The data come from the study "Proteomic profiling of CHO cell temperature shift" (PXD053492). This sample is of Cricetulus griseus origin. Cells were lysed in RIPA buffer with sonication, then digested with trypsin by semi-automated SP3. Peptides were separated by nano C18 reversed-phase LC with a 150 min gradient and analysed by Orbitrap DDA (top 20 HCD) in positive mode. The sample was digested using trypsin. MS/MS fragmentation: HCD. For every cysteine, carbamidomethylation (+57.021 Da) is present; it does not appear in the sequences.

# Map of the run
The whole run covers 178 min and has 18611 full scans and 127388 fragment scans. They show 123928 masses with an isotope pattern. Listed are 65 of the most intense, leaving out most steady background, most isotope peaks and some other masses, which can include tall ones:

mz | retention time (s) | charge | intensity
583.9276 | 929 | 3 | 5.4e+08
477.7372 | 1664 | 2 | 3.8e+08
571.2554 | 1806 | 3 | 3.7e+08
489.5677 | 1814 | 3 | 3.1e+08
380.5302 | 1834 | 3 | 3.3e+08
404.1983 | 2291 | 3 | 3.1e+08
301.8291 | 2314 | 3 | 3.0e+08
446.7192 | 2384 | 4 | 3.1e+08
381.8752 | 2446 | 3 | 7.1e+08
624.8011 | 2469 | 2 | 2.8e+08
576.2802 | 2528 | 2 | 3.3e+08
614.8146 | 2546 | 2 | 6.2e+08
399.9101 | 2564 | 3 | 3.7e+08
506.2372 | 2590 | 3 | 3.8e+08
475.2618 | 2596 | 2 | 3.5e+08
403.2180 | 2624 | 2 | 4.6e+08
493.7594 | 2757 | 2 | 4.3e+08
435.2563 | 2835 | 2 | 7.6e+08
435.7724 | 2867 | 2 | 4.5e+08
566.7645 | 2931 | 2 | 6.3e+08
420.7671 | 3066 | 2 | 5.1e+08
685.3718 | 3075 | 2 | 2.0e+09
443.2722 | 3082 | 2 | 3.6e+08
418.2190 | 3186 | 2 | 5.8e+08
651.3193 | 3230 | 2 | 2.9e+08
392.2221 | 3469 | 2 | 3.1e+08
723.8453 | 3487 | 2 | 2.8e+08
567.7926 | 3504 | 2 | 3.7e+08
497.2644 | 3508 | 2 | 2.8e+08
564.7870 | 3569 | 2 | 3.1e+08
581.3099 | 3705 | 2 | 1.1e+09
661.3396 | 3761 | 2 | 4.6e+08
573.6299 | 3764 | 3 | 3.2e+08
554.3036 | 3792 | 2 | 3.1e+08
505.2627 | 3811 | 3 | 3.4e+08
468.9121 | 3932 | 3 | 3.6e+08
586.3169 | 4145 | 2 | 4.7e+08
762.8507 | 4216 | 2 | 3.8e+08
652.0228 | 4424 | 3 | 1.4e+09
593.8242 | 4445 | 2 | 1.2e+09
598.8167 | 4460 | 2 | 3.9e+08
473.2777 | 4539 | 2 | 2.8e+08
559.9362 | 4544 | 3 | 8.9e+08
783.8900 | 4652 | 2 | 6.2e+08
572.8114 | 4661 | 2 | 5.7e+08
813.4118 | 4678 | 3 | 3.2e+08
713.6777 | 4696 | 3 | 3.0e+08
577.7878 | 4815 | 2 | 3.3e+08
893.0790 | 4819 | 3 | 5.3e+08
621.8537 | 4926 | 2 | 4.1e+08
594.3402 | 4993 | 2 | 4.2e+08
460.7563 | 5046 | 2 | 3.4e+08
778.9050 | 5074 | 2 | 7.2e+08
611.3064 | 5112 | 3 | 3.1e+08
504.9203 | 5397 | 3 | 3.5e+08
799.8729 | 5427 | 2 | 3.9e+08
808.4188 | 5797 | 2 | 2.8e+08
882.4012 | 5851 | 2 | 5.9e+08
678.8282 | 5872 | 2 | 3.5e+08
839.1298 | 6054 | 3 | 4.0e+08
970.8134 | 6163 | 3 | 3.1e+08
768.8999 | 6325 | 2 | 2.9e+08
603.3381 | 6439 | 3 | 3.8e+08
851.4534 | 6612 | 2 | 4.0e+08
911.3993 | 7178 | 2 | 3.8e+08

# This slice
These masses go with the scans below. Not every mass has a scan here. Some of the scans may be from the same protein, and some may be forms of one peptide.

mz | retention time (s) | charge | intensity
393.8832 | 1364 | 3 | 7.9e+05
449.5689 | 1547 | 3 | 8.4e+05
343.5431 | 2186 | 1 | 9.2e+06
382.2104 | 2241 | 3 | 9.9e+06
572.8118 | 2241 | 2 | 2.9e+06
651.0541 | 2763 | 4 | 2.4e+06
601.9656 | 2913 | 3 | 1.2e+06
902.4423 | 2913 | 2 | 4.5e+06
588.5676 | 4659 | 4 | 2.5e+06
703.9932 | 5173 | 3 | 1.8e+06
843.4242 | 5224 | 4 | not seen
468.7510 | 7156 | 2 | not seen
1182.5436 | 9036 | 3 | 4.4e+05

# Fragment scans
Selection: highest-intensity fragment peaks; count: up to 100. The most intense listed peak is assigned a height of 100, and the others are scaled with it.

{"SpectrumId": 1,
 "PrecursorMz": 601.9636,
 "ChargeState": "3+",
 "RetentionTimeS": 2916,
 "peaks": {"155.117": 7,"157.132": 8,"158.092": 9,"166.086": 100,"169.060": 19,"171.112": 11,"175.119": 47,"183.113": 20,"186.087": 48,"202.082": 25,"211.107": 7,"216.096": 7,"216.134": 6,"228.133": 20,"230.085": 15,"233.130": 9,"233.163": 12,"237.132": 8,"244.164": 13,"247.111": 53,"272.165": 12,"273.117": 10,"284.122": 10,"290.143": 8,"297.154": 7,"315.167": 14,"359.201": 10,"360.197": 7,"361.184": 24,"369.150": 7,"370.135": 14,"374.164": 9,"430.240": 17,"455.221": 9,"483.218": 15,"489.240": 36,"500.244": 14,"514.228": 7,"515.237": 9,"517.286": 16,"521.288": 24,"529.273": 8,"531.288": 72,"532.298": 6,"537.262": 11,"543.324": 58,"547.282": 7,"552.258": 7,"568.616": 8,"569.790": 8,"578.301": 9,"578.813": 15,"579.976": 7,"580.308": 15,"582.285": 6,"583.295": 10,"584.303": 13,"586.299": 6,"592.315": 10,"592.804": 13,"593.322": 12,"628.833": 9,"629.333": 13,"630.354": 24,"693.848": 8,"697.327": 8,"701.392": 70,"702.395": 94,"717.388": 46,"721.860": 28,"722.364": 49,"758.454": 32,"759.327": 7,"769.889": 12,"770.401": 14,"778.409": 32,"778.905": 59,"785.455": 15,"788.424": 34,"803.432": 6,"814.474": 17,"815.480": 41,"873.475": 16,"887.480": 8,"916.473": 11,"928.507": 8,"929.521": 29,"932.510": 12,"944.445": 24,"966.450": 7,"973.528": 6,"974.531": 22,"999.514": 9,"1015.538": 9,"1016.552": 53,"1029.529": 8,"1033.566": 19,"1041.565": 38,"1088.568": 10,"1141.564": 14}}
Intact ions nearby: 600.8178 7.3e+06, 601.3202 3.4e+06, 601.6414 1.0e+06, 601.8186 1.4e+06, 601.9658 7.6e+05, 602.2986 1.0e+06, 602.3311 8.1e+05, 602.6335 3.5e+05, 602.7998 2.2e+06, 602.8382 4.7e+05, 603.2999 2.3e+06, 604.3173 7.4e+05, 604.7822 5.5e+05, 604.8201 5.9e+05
Peak assignments: 175.12 y1 +R, 359.20 y3 +SP, 430.24 y4 +A, 531.29 y5 +T, 630.35 y6 +V, 717.39 y7 +S, 788.42 y8 +A, 374.16 b4, 158.09 y1-NH3, 1141.56 y11-H2O, 514.23 b6-H2O
Candidates:
#1 SSQASALNEQASVTASPR	very strong
Source protein: General vesicular transport factor p115 (Uso1, A0A9J7F096)
Probably mixed in: ANSNLVLQADR (2+, m/z 600.82): 186.09 b2, 273.12 b3, 290.14 y2, 361.18 y3, 489.24 y4, 500.24 b5, 701.39 y6, 814.47 y7

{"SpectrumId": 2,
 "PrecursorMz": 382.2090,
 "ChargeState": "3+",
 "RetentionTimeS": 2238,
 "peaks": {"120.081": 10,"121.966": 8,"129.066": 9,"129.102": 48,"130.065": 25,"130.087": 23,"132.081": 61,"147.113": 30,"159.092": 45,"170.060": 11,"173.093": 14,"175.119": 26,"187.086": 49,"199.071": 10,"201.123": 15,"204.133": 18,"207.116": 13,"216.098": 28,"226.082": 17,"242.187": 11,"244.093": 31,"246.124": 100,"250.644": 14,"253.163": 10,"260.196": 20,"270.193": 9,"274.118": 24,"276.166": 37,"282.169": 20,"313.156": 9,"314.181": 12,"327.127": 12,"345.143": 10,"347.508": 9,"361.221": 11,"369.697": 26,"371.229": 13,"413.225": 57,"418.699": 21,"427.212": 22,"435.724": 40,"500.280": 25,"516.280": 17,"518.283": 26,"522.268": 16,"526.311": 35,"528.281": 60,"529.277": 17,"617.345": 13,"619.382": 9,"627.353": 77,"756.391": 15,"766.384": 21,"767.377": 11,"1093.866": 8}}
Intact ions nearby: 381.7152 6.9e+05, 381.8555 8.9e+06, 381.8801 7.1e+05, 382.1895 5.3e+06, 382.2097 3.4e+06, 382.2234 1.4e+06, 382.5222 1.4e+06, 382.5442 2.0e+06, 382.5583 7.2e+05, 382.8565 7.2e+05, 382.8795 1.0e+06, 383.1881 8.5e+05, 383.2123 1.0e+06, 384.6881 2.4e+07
Peak assignments: 147.11 y1 +K, 260.20 y2 +L, 518.28 y4 +EE, 617.35 y5 +V, 516.28 y8²⁺ +REE, 270.19 b2 +LR, 528.28 b4 +EE, 627.35 b5 +V, 314.18 b5²⁺, 756.39 b6 +E, 129.10 y1-H2O, 130.09 y1-NH3, 242.19 y2-H2O, 371.23 y3-H2O, 500.28 y4-H2O, 250.64 y4-H2O²⁺, 253.16 b2-NH3, 369.70 b6-H2O²⁺
Candidates:
#1 LREEVEELK	very strong
Source protein: General vesicular transport factor p115 (Uso1, A0A9J7F096)

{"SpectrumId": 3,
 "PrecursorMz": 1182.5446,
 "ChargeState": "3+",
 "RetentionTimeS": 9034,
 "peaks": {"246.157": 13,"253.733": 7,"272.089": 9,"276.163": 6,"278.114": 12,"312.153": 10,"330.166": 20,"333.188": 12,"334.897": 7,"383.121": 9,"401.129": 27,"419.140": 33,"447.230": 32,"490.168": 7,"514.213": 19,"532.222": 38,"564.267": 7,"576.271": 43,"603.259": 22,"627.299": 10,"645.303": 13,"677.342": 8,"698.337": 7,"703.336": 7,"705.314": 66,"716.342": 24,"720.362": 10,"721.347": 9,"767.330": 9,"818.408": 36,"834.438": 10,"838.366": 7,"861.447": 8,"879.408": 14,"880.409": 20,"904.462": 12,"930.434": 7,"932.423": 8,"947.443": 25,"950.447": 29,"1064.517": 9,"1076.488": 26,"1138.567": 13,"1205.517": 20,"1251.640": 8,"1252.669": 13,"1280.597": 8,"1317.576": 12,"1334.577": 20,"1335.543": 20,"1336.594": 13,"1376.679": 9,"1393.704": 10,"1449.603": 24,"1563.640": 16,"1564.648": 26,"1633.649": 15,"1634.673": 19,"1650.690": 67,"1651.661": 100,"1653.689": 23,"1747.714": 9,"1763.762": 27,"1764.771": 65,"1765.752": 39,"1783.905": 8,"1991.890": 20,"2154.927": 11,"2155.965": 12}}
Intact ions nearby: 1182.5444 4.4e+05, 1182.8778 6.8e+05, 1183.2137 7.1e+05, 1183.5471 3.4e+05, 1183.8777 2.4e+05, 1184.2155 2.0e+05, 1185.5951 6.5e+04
Peak assignments: 246.16 y2 +AR, 333.19 y3 +S, 447.23 y4 +N, 576.27 y5 +E, 705.31 y6 +E, 818.41 y7 +I, 947.44 y8 +E, 1076.49 y9 +E, 1205.52 y10 +E, 603.26 y10²⁺, 1334.58 y11 +E, 1449.60 y12 +D, 1563.64 y13 +N, 1650.69 y14 +S, 1763.76 y15 +I, 419.14 b4, 532.22 b5 +I, 645.30 b6 +I, 716.34 b7 +A, 879.41 b8 +Y, 950.45 b9 +A, 930.43 y8-NH3, 1633.65 y14-NH3, 272.09 b3-H2O, 401.13 b4-H2O, 514.21 b5-H2O, 627.30 b6-H2O, 698.34 b7-H2O, 932.42 b9-H2O, 278.11 internal-YN, 312.15 internal-SEI-H2O, 330.17 internal-SEI, 1564.65 y13 13C
Candidates:
#1 SDSEIIAYALDTLYNIISNDEEEEIEENSAR	very strong
Source protein: General vesicular transport factor p115 (Uso1, A0A9J7F096)

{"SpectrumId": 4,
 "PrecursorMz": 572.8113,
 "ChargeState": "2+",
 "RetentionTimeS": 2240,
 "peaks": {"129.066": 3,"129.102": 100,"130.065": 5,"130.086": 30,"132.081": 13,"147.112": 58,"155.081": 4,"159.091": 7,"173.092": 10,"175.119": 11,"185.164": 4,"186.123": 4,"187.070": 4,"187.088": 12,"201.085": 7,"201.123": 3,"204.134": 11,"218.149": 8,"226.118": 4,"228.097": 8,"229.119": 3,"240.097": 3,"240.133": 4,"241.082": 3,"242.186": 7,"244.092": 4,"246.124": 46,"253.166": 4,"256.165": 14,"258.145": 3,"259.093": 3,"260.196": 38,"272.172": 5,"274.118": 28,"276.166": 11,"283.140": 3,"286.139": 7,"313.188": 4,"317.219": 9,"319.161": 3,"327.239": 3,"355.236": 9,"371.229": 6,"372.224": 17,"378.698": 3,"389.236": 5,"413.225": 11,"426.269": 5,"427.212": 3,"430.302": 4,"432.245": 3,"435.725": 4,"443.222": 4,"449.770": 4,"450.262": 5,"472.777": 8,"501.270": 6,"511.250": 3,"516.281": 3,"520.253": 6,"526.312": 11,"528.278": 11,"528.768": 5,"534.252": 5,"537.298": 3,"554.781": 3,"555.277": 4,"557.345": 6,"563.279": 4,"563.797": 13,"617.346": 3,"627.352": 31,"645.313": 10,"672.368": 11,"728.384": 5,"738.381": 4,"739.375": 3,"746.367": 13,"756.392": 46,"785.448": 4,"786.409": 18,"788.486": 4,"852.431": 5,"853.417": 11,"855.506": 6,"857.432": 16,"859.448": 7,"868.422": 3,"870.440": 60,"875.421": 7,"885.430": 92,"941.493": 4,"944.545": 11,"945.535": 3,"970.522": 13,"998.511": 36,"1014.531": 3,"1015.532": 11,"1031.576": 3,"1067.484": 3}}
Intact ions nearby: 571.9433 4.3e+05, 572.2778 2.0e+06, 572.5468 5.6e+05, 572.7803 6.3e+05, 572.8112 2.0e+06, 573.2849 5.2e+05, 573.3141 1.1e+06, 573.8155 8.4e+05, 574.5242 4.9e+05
The same neutral mass as scan 2, at another charge and at about the same time. The peaks in common include scan 2's b4, b5, b6, y1, y2, y5 and y8²⁺.
Peak assignments: 147.11 y1 +K, 260.20 y2 +L, 389.24 y3 +E, 617.35 y5 +VE, 875.42 y7 +EE, 516.28 y8²⁺ +R, 528.28 b4, 627.35 b5 +V, 756.39 b6 +E, 378.70 b6²⁺, 885.43 b7 +E, 443.22 b7²⁺, 998.51 b8 +L, 129.10 y1-H2O, 130.09 y1-NH3, 242.19 y2-H2O, 371.23 y3-H2O, 728.38 y6-H2O, 857.43 y7-H2O, 253.17 b2-NH3, 511.25 b4-NH3, 738.38 b6-H2O, 739.38 b6-NH3, 970.52 a8
Candidates:
#1 LREEVEELK	very strong
Source protein: General vesicular transport factor p115 (Uso1, A0A9J7F096)

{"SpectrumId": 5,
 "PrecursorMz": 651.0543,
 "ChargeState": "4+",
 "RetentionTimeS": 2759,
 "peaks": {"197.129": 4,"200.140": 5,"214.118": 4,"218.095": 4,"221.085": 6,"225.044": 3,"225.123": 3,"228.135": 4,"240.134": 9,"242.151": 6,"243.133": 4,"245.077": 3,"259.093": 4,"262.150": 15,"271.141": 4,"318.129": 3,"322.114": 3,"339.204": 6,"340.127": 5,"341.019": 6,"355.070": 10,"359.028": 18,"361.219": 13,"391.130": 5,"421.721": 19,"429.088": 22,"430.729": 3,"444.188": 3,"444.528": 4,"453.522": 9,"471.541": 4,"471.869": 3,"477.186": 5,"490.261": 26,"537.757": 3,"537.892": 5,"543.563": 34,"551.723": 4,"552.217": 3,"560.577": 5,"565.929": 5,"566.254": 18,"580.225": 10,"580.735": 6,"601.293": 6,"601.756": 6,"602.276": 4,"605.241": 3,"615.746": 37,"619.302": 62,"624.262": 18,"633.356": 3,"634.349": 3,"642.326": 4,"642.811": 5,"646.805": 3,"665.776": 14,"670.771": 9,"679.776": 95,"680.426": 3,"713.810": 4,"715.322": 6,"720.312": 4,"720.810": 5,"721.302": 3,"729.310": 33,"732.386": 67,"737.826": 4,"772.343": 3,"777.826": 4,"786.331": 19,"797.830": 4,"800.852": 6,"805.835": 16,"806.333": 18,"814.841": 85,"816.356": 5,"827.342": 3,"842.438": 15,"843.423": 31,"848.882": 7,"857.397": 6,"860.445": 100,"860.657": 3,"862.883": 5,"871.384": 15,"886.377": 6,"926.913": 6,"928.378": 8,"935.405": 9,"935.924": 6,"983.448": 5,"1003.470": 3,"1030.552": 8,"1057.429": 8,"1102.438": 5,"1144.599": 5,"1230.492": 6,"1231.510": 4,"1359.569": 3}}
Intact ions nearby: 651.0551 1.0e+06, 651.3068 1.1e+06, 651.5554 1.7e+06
Peak assignments: 262.15 y2 +SR, 361.22 y3 +V, 490.26 y4 +E, 619.30 y5 +E, 732.39 y6 +L, 860.45 y7 +Q, 430.73 y7²⁺, 1030.55 y9 +GI, 1144.60 y10 +N, 340.13 b3 +DSH, 477.19 b4 +H, 605.24 b5 +Q, 1102.44 b10, 551.72 b10²⁺, 580.23 b11²⁺ +G, 1230.49 b12 +A, 615.75 b12²⁺, 679.78 b13²⁺ +Q, 453.52 b13³⁺, 729.31 b14²⁺ +V, 786.33 b15²⁺ +N, 814.84 b16²⁺ +G, 543.56 b16³⁺, 871.38 b17²⁺ +I, 935.41 b18²⁺ +Q, 601.29 y5-H2O, 602.28 y5-NH3, 842.44 y7-H2O, 843.42 y7-NH3, 421.72 y7-H2O²⁺, 322.11 b3-H2O, 670.77 b13-H2O²⁺, 720.31 b14-H2O²⁺, 805.84 b16-H2O²⁺, 806.33 b16-NH3²⁺, 983.45 b19-NH3²⁺, 646.81 parent-NH3⁴⁺, 200.14 internal-QV-CO, 214.12 internal-VN, 225.12 internal-LE-H2O, 228.14 internal-QV, 242.15 internal-IQ, 243.13 internal-LE, 259.09 internal-EE, 271.14 internal-VNG, 720.81 b14-H2O²⁺ 13C
Candidates:
#1 DSHHQGSHSEGAQVNGIQLEEVSR	very strong
Source protein: General vesicular transport factor p115 (Uso1, A0A9J7F096)

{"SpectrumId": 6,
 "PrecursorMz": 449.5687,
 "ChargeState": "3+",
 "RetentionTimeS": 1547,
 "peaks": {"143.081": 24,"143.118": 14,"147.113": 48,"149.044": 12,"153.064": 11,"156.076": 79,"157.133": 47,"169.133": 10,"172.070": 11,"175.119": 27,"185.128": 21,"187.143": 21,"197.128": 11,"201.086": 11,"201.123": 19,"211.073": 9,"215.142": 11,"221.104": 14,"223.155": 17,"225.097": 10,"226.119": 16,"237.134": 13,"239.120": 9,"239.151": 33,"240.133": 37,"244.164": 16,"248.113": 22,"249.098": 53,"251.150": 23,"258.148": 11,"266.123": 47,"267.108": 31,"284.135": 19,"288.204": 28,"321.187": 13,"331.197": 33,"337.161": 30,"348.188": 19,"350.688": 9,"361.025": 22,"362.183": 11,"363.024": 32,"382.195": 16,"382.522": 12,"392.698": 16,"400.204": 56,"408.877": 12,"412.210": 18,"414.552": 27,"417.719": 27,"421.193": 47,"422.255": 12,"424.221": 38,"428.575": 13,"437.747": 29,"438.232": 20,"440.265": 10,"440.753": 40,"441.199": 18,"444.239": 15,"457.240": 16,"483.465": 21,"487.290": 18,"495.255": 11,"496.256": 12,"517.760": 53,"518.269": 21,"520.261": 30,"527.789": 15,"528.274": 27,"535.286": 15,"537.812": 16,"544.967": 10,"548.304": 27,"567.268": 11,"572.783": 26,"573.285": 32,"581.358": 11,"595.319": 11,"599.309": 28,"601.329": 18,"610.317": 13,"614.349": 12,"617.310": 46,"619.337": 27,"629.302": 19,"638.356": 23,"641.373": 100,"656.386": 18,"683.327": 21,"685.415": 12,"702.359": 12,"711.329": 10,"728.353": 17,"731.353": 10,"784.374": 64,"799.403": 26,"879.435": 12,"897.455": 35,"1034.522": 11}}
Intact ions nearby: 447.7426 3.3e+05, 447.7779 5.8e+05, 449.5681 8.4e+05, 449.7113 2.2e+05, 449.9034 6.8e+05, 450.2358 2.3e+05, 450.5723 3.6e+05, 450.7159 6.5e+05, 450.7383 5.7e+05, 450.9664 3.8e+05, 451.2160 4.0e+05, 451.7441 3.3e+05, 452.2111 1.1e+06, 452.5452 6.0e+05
Peak assignments: 147.11 y1 +K, 348.19 y4 +GSG, 548.30 y6 +VT, 619.34 y7 +A, 457.24 b4, 528.27 b5 +A, 599.31 b6 +A, 728.35 b7 +E, 799.40 b8 +A, 400.20 b8²⁺, 601.33 y7-H2O, 731.35 y8-NH3, 226.12 b2-NH3, 711.33 b7-NH3, 520.26 b11-NH3²⁺
Candidates:
#1 NKDVAAEAVTGSGK	moderate
Source protein: ATP-dependent RNA helicase (Ddx55, G3HX41), if the peptide is right

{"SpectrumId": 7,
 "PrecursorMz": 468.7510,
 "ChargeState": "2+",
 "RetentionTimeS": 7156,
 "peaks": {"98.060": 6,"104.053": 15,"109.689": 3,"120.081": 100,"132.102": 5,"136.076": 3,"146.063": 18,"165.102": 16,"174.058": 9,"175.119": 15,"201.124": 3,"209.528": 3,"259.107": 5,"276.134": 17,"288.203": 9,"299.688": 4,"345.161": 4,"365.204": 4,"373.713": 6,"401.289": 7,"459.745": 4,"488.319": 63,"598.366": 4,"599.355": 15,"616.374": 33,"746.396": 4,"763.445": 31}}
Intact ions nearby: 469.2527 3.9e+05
Peak assignments: 175.12 y1 +R, 288.20 y2 +I, 401.29 y3 +L, 488.32 y4 +S, 616.37 y5 +Q, 763.45 y6 +F, 174.06 b1 +[Acetyl]-M, 598.37 y5-H2O, 599.36 y5-NH3, 299.69 y5-H2O²⁺, 373.71 y6-NH3²⁺, 146.06 a1, 459.75 parent-H2O²⁺, 201.12 internal-SL, 276.13 internal-FQ, 104.05 imm. M, 120.08 imm. F
Candidates:
#1 [Acetyl]-MFQSLIR	very strong
Source protein: Apoptosis-stimulating of protein 1 (H671_5g14827, A0A061I5N8)

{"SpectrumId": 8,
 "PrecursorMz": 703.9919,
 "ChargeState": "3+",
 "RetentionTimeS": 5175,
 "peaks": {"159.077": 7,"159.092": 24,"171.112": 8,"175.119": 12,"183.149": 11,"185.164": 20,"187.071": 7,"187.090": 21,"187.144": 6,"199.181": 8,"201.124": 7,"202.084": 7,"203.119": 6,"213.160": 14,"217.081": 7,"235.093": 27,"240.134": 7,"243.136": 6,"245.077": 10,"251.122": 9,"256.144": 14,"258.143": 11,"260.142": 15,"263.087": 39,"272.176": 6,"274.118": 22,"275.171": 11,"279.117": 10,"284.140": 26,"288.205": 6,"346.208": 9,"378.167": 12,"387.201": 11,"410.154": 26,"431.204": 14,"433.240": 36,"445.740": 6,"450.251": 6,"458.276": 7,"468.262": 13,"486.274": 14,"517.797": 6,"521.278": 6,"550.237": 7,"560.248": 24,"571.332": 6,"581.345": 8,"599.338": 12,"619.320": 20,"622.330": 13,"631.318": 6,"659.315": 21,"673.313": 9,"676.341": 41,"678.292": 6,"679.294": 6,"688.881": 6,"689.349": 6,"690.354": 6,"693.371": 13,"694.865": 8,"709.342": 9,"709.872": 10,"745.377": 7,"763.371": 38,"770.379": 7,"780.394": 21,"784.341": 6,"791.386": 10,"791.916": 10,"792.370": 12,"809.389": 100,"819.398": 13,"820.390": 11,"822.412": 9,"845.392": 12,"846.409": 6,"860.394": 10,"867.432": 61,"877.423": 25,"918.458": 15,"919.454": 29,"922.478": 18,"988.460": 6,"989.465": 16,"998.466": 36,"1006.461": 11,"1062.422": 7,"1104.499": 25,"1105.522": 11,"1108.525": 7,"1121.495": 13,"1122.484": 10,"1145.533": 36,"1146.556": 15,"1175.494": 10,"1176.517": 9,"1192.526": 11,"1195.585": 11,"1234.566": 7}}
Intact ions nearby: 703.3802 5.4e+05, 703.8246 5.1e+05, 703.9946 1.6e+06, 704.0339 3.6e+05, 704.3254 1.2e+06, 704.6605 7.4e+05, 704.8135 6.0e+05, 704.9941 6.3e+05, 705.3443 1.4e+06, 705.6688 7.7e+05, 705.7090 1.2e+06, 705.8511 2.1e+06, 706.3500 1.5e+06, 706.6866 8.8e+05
Peak assignments: 275.17 y2 +QK, 346.21 y3 +A, 433.24 y4 +S, 619.32 y5 +W, 676.34 y6 +G, 763.37 y7 +S, 877.42 y8 +N, 1006.46 y9 +E, 1121.50 y10 +D, 1192.53 y11 +A, 784.34 y14²⁺ +FEV, 260.14 b2 +MK, 690.35 b5 +PWF, 819.40 b6 +E, 918.46 b7 +V, 258.14 y2-NH3, 659.32 y6-NH3, 860.39 y8-NH3, 988.46 y9-H2O, 1175.49 y11-NH3, 673.31 b5-NH3, 791.39 a6, 431.20 internal-PWF, 560.25 internal-PWFE, 159.09 imm. W
Candidates:
#1 MKPWFEVADENSGWSAQK	very strong
Source protein: General vesicular transport factor p115 (Uso1, A0A9J7F096)
Probably mixed in: MMFMSSATAFQR (2+, m/z 704.31): 175.12 y1, 263.09 b2, 410.15 b3, 622.33 y5, 693.37 y6, 867.43 y8, 998.47 y9, 1145.53 y10

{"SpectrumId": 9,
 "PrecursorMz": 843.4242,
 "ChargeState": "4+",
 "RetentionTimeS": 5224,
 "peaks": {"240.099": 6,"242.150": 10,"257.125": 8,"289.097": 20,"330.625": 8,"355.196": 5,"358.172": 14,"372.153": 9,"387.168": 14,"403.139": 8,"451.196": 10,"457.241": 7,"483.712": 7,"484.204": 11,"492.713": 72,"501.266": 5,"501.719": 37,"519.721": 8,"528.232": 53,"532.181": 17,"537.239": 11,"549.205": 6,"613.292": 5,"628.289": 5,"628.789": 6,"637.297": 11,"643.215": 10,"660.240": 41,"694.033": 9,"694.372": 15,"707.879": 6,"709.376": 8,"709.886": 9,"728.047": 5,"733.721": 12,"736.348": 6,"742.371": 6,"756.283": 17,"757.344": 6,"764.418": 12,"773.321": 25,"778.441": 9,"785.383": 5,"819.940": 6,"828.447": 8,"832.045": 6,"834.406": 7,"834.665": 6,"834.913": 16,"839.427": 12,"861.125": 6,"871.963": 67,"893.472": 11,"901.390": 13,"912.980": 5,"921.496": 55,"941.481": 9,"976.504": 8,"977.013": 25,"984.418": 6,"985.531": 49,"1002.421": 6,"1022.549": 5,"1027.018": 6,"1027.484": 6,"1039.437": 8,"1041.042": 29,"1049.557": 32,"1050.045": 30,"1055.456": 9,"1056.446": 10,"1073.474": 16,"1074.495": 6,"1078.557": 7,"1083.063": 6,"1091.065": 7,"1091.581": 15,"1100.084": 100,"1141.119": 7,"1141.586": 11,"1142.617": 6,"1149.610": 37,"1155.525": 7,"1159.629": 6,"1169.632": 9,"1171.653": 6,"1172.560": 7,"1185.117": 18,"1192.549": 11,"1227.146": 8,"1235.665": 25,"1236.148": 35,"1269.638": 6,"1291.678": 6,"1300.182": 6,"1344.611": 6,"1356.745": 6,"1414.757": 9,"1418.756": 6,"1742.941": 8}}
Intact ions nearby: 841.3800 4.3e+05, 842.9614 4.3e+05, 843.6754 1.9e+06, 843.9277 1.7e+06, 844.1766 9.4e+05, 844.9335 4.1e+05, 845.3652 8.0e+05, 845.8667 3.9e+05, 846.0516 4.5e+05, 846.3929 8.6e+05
Peak assignments: 778.44 y6, 893.47 y7 +D, 1414.76 y11, 707.88 y11²⁺, 764.42 y12²⁺ +I, 828.45 y13²⁺ +Q, 1742.94 y14 +S, 871.96 y14²⁺, 921.50 y15²⁺ +V, 985.53 y16²⁺ +Q, 1049.56 y17²⁺ +Q, 1100.08 y18²⁺ +T, 733.72 y18³⁺, 1149.61 y19²⁺ +V, 1185.12 y20²⁺ +A, 1235.67 y21²⁺ +T, 289.10 b2 +CQ, 403.14 b3 +N, 532.18 b4 +E, 660.24 b5 +Q, 773.32 b6 +L, 901.39 b7 +Q, 1002.42 b8 +T, 1073.47 b9 +A, 1141.59 y9-NH3, 1269.64 y10-NH3, 819.94 y13-NH3²⁺, 912.98 y15-NH3²⁺, 976.50 y16-H2O²⁺, 977.01 y16-NH3²⁺, 1041.04 y17-NH3²⁺, 1091.07 y18-H2O²⁺, 1091.58 y18-NH3²⁺, 1141.12 y19-NH3²⁺, 1227.15 y21-NH3²⁺, 643.22 b5-NH3, 984.42 b8-H2O, 1055.46 b9-H2O, 1056.45 b9-NH3, 1155.53 b10-NH3, 242.15 internal-QL, 257.13 internal-QQ, 358.17 internal-TQQ, 372.15 internal-QNE, 457.24 internal-VTQQ
Candidates:
#1 CQNEQLQTAVTQQVSQIQQHKDQYNLLK	very strong
Source protein: General vesicular transport factor p115 (Uso1, A0A9J7F096)

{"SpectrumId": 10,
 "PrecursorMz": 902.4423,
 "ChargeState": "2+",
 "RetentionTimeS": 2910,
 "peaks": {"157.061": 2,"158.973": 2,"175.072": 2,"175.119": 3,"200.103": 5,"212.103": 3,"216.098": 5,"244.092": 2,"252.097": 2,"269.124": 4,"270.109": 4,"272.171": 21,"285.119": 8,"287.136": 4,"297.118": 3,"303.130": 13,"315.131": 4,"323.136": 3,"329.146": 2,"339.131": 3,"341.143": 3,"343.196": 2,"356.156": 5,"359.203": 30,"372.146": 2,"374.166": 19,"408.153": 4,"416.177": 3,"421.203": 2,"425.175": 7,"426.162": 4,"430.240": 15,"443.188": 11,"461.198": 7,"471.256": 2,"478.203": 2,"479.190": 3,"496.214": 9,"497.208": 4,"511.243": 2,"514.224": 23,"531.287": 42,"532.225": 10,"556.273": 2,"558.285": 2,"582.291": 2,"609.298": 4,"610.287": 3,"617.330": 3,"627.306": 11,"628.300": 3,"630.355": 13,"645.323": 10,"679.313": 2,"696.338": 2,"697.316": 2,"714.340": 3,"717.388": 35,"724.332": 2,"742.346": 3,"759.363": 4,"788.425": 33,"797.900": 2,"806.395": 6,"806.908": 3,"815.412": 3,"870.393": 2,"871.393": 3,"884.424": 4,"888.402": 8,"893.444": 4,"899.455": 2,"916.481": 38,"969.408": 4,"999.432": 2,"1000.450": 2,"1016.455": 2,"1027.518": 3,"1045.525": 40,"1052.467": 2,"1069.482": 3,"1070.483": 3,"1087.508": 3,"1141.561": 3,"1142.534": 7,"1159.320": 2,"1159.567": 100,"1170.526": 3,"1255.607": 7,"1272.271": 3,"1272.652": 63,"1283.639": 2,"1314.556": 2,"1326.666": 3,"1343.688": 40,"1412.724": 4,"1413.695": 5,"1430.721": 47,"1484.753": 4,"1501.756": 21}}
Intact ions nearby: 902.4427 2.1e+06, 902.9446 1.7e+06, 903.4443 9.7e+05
The same neutral mass as scan 1, at another charge and at about the same time. The peaks in common include that scan's b4, y1, y3, y4, y5, y6, y7 and y8.
Peak assignments: 175.12 y1 +R, 272.17 y2 +P, 359.20 y3 +S, 430.24 y4 +A, 531.29 y5 +T, 630.36 y6 +V, 717.39 y7 +S, 788.43 y8 +A, 916.48 y9 +Q, 1045.53 y10 +E, 1159.57 y11 +N, 1272.65 y12 +L, 1343.69 y13 +A, 1430.72 y14 +S, 1501.76 y15 +A, 815.41 y16²⁺ +Q, 175.07 b2 +SS, 303.13 b3 +Q, 374.17 b4 +A, 461.20 b5 +S, 645.32 b7 +AL, 759.36 b8 +N, 888.40 b9 +E, 1016.46 b10 +Q, 1087.51 b11 +A, 899.46 y9-NH3, 1027.52 y10-H2O, 1141.56 y11-H2O, 1142.53 y11-NH3, 1326.67 y13-NH3, 1413.70 y14-NH3, 157.06 b2-H2O, 285.12 b3-H2O, 356.16 b4-H2O, 443.19 b5-H2O, 514.22 b6-H2O, 627.31 b7-H2O, 870.39 b9-H2O, 999.43 b10-NH3, 1069.48 b11-H2O, 893.44 parent-H2O²⁺, 200.10 internal-QA, 216.10 internal-SQ, 244.09 internal-NE, 269.12 internal-SQA-H2O, 287.14 internal-SQA, 329.15 internal-EQA, 343.20 internal-ASAL, 416.18 internal-EQAS, 1070.48 b11-H2O 13C
Candidates:
#1 SSQASALNEQASVTASPR	very strong
Source protein: General vesicular transport factor p115 (Uso1, A0A9J7F096)

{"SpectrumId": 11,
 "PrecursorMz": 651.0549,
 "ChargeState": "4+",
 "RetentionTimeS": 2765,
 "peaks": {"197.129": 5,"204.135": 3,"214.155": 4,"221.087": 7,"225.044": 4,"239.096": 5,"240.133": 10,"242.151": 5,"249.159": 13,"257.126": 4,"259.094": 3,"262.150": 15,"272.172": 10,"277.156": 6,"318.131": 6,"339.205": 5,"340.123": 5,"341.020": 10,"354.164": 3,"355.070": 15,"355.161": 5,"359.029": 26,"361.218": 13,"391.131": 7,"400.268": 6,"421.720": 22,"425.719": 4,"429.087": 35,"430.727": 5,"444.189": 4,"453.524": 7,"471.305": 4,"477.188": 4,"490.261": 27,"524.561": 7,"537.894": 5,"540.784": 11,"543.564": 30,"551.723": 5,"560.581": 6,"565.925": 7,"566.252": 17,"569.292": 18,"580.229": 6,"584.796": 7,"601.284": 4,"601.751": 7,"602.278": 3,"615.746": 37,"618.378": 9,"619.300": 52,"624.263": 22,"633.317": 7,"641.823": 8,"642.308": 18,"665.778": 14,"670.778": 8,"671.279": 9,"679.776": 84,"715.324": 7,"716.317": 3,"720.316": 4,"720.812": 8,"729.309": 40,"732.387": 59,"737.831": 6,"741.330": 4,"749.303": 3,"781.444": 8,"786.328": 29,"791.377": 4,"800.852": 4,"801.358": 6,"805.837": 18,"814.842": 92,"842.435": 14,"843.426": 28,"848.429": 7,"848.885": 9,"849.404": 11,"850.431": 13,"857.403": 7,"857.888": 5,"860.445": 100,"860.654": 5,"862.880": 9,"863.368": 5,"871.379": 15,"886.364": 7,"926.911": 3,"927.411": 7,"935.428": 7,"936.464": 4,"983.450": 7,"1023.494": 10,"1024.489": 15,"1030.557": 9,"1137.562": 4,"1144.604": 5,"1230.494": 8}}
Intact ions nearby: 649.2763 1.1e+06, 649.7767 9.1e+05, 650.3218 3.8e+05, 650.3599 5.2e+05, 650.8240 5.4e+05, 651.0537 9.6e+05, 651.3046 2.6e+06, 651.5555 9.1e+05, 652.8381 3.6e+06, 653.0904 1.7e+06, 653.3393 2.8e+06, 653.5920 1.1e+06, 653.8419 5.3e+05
Same precursor as scan 5 and at about the same time. Shared peaks include scan 5's y3, y4, y5, y6, y7, y7²⁺, y9 and y10.
Peak assignments: 262.15 y2 +SR, 361.22 y3 +V, 490.26 y4 +E, 619.30 y5 +E, 732.39 y6 +L, 860.45 y7 +Q, 430.73 y7²⁺, 1030.56 y9 +GI, 1144.60 y10 +N, 340.12 b3 +DSH, 477.19 b4 +H, 239.10 b4²⁺, 749.30 b7 +QGS, 886.36 b8 +H, 551.72 b10²⁺ +SE, 580.23 b11²⁺ +G, 1230.49 b12 +A, 615.75 b12²⁺, 679.78 b13²⁺ +Q, 453.52 b13³⁺, 729.31 b14²⁺ +V, 786.33 b15²⁺ +N, 524.56 b15³⁺, 814.84 b16²⁺ +G, 543.56 b16³⁺, 871.38 b17²⁺ +I, 935.43 b18²⁺ +Q, 601.28 y5-H2O, 602.28 y5-NH3, 842.44 y7-H2O, 843.43 y7-NH3, 421.72 y7-H2O²⁺, 670.78 b13-H2O²⁺, 720.32 b14-H2O²⁺, 720.81 b14-NH3²⁺, 805.84 b16-H2O²⁺, 862.88 b17-NH3²⁺, 926.91 b18-NH3²⁺, 983.45 b19-NH3²⁺, 214.16 internal-IQ-CO, 242.15 internal-IQ, 257.13 internal-GAQ, 259.09 internal-EE, 671.28 b13-H2O²⁺ 13C, 927.41 b18-NH3²⁺ 13C
Candidates:
#1 DSHHQGSHSEGAQVNGIQLEEVSR	very strong
Source protein: General vesicular transport factor p115 (Uso1, A0A9J7F096)

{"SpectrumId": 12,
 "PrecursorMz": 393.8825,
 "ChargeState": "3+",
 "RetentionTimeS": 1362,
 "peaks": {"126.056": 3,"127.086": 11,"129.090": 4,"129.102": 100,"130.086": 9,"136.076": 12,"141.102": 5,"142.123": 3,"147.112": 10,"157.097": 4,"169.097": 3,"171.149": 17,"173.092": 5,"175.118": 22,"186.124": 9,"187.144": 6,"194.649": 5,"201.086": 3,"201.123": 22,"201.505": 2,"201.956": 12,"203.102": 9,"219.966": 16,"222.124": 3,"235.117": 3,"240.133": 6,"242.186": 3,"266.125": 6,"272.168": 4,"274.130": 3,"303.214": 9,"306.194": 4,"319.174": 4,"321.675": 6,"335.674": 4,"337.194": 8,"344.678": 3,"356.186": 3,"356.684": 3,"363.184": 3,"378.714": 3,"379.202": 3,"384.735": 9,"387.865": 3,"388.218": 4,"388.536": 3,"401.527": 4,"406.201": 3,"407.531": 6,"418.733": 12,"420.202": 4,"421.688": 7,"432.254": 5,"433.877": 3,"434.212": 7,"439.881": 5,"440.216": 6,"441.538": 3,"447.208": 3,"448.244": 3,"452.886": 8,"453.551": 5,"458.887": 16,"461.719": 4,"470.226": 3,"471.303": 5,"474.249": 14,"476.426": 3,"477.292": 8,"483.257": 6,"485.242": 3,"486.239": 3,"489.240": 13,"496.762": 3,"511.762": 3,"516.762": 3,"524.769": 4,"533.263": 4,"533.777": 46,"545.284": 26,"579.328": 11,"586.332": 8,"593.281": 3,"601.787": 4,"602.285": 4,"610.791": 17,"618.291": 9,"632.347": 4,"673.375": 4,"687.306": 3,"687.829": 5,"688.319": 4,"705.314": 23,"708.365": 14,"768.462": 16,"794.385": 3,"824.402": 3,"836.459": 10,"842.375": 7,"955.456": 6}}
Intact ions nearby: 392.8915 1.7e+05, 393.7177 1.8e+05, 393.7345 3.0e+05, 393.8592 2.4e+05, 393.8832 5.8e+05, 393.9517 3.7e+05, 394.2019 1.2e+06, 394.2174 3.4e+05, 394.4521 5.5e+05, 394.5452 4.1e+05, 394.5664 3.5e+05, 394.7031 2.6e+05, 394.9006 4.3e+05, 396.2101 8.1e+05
Peak assignments: 175.12 y1 +R, 303.21 y2 +K, 432.25 y3 +E, 579.33 y4 +F, 708.37 y5 +E, 836.46 y6 +K, 418.73 y6²⁺, 483.26 y7²⁺ +E, 533.78 y8²⁺ +T, 356.19 y8³⁺, 474.25 y7-H2O²⁺, 524.77 y8-H2O²⁺, 187.14 a2
Candidates:
#1 ITEKEFEKR	very strong
Source protein: ATP-dependent RNA helicase (Ddx55, G3HX41)
Probably mixed in: VVGPHQLHSEANER (4+, m/z 393.95): 489.24 y4, 705.31 y6, 842.38 y7, 955.46 y8

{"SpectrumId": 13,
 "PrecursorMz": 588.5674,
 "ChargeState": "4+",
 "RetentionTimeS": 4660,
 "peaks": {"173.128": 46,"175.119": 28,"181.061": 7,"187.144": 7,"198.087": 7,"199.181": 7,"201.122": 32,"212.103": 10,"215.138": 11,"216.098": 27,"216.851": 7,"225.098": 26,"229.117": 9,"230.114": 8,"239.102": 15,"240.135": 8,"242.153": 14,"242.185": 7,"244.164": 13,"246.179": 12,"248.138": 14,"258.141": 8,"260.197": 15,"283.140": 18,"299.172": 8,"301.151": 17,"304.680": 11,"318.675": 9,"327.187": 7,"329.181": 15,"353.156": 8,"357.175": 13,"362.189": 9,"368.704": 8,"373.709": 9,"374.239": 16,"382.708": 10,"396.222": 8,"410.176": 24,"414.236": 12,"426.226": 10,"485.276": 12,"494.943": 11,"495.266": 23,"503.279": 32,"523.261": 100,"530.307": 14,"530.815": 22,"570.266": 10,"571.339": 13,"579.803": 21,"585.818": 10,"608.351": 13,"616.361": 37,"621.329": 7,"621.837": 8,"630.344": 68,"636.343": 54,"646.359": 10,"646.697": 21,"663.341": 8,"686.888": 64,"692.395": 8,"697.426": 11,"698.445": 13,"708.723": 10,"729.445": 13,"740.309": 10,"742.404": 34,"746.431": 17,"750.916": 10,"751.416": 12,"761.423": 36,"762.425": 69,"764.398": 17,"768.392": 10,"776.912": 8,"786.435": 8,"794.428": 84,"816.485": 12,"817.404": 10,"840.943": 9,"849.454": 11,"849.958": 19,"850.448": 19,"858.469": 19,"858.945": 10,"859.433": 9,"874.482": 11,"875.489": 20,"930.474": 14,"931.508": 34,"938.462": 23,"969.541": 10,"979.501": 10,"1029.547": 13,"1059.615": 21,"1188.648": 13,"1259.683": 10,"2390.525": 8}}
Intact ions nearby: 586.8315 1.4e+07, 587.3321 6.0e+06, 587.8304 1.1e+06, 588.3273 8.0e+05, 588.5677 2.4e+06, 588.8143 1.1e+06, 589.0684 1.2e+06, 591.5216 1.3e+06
Peak assignments: 260.20 y2 +LK, 374.24 y3 +N, 503.28 y4 +E, 616.36 y5 +I, 729.45 y6 +L, 816.49 y7 +S, 931.51 y8 +D, 1059.62 y9 +K, 530.31 y9²⁺, 1188.65 y10 +E, 1259.68 y11 +A, 630.34 y11²⁺, 686.89 y12²⁺ +L, 750.92 y13²⁺ +Q, 794.43 y14²⁺ +S, 858.47 y15²⁺ +Q, 225.10 b2 +SH, 353.16 b3 +Q, 410.18 b4 +G, 523.26 b5 +L, 636.34 b6 +L, 318.68 b6²⁺, 764.40 b7 +Q, 382.71 b7²⁺, 426.23 b8²⁺ +S, 979.50 b9 +Q, 768.39 b14²⁺, 242.19 y2-H2O, 485.28 y4-H2O, 585.82 y10-H2O²⁺, 621.33 y11-H2O²⁺, 621.84 y11-NH3²⁺, 742.40 y13-NH3²⁺, 849.45 y15-H2O²⁺, 849.96 y15-NH3²⁺, 859.43 b16-H2O²⁺, 495.27 a5, 608.35 a6, 173.13 internal-SL-CO, 198.09 internal-QS-H2O, 201.12 internal-SL, 216.10 internal-QS, 299.17 internal-QGL, 329.18 internal-LQS, 357.18 internal-IEN, 751.42 y13²⁺ 13C
Candidates:
#1 SHQGLLQSQLAEKDSLIENLK	very strong
Source protein: General vesicular transport factor p115 (Uso1, A0A9J7F096)

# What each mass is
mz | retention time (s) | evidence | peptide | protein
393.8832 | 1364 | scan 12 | ITEKEFEKR | Ddx55
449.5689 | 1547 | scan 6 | NKDVAAEAVTGSGK (uncertain) | Ddx55, if the peptide is right
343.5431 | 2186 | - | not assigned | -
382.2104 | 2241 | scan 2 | LREEVEELK | Uso1
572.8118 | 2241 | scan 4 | LREEVEELK | Uso1
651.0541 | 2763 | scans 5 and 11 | DSHHQGSHSEGAQVNGIQLEEVSR | Uso1
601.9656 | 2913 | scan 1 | SSQASALNEQASVTASPR | Uso1
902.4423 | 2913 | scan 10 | SSQASALNEQASVTASPR | Uso1
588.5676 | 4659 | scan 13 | SHQGLLQSQLAEKDSLIENLK | Uso1
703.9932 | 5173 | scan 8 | MKPWFEVADENSGWSAQK | Uso1
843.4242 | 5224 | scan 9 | CQNEQLQTAVTQQVSQIQQHKDQYNLLK | Uso1
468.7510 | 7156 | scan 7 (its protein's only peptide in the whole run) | [Acetyl]-MFQSLIR | Apoptosis-stimulating of protein 1 (A0A061I5N8) (rests on one peptide)
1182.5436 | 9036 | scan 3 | SDSEIIAYALDTLYNIISNDEEEEIEENSAR | Uso1

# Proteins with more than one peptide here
- Scans 1, 2, 3, 4, 5, 8, 9, 10, 11 and 13: 7 peptides of General vesicular transport factor p115 (Uso1, A0A9J7F096). These scans cover residues 74-104, 259-276, 685-712 and 718-789 of its 966 residues.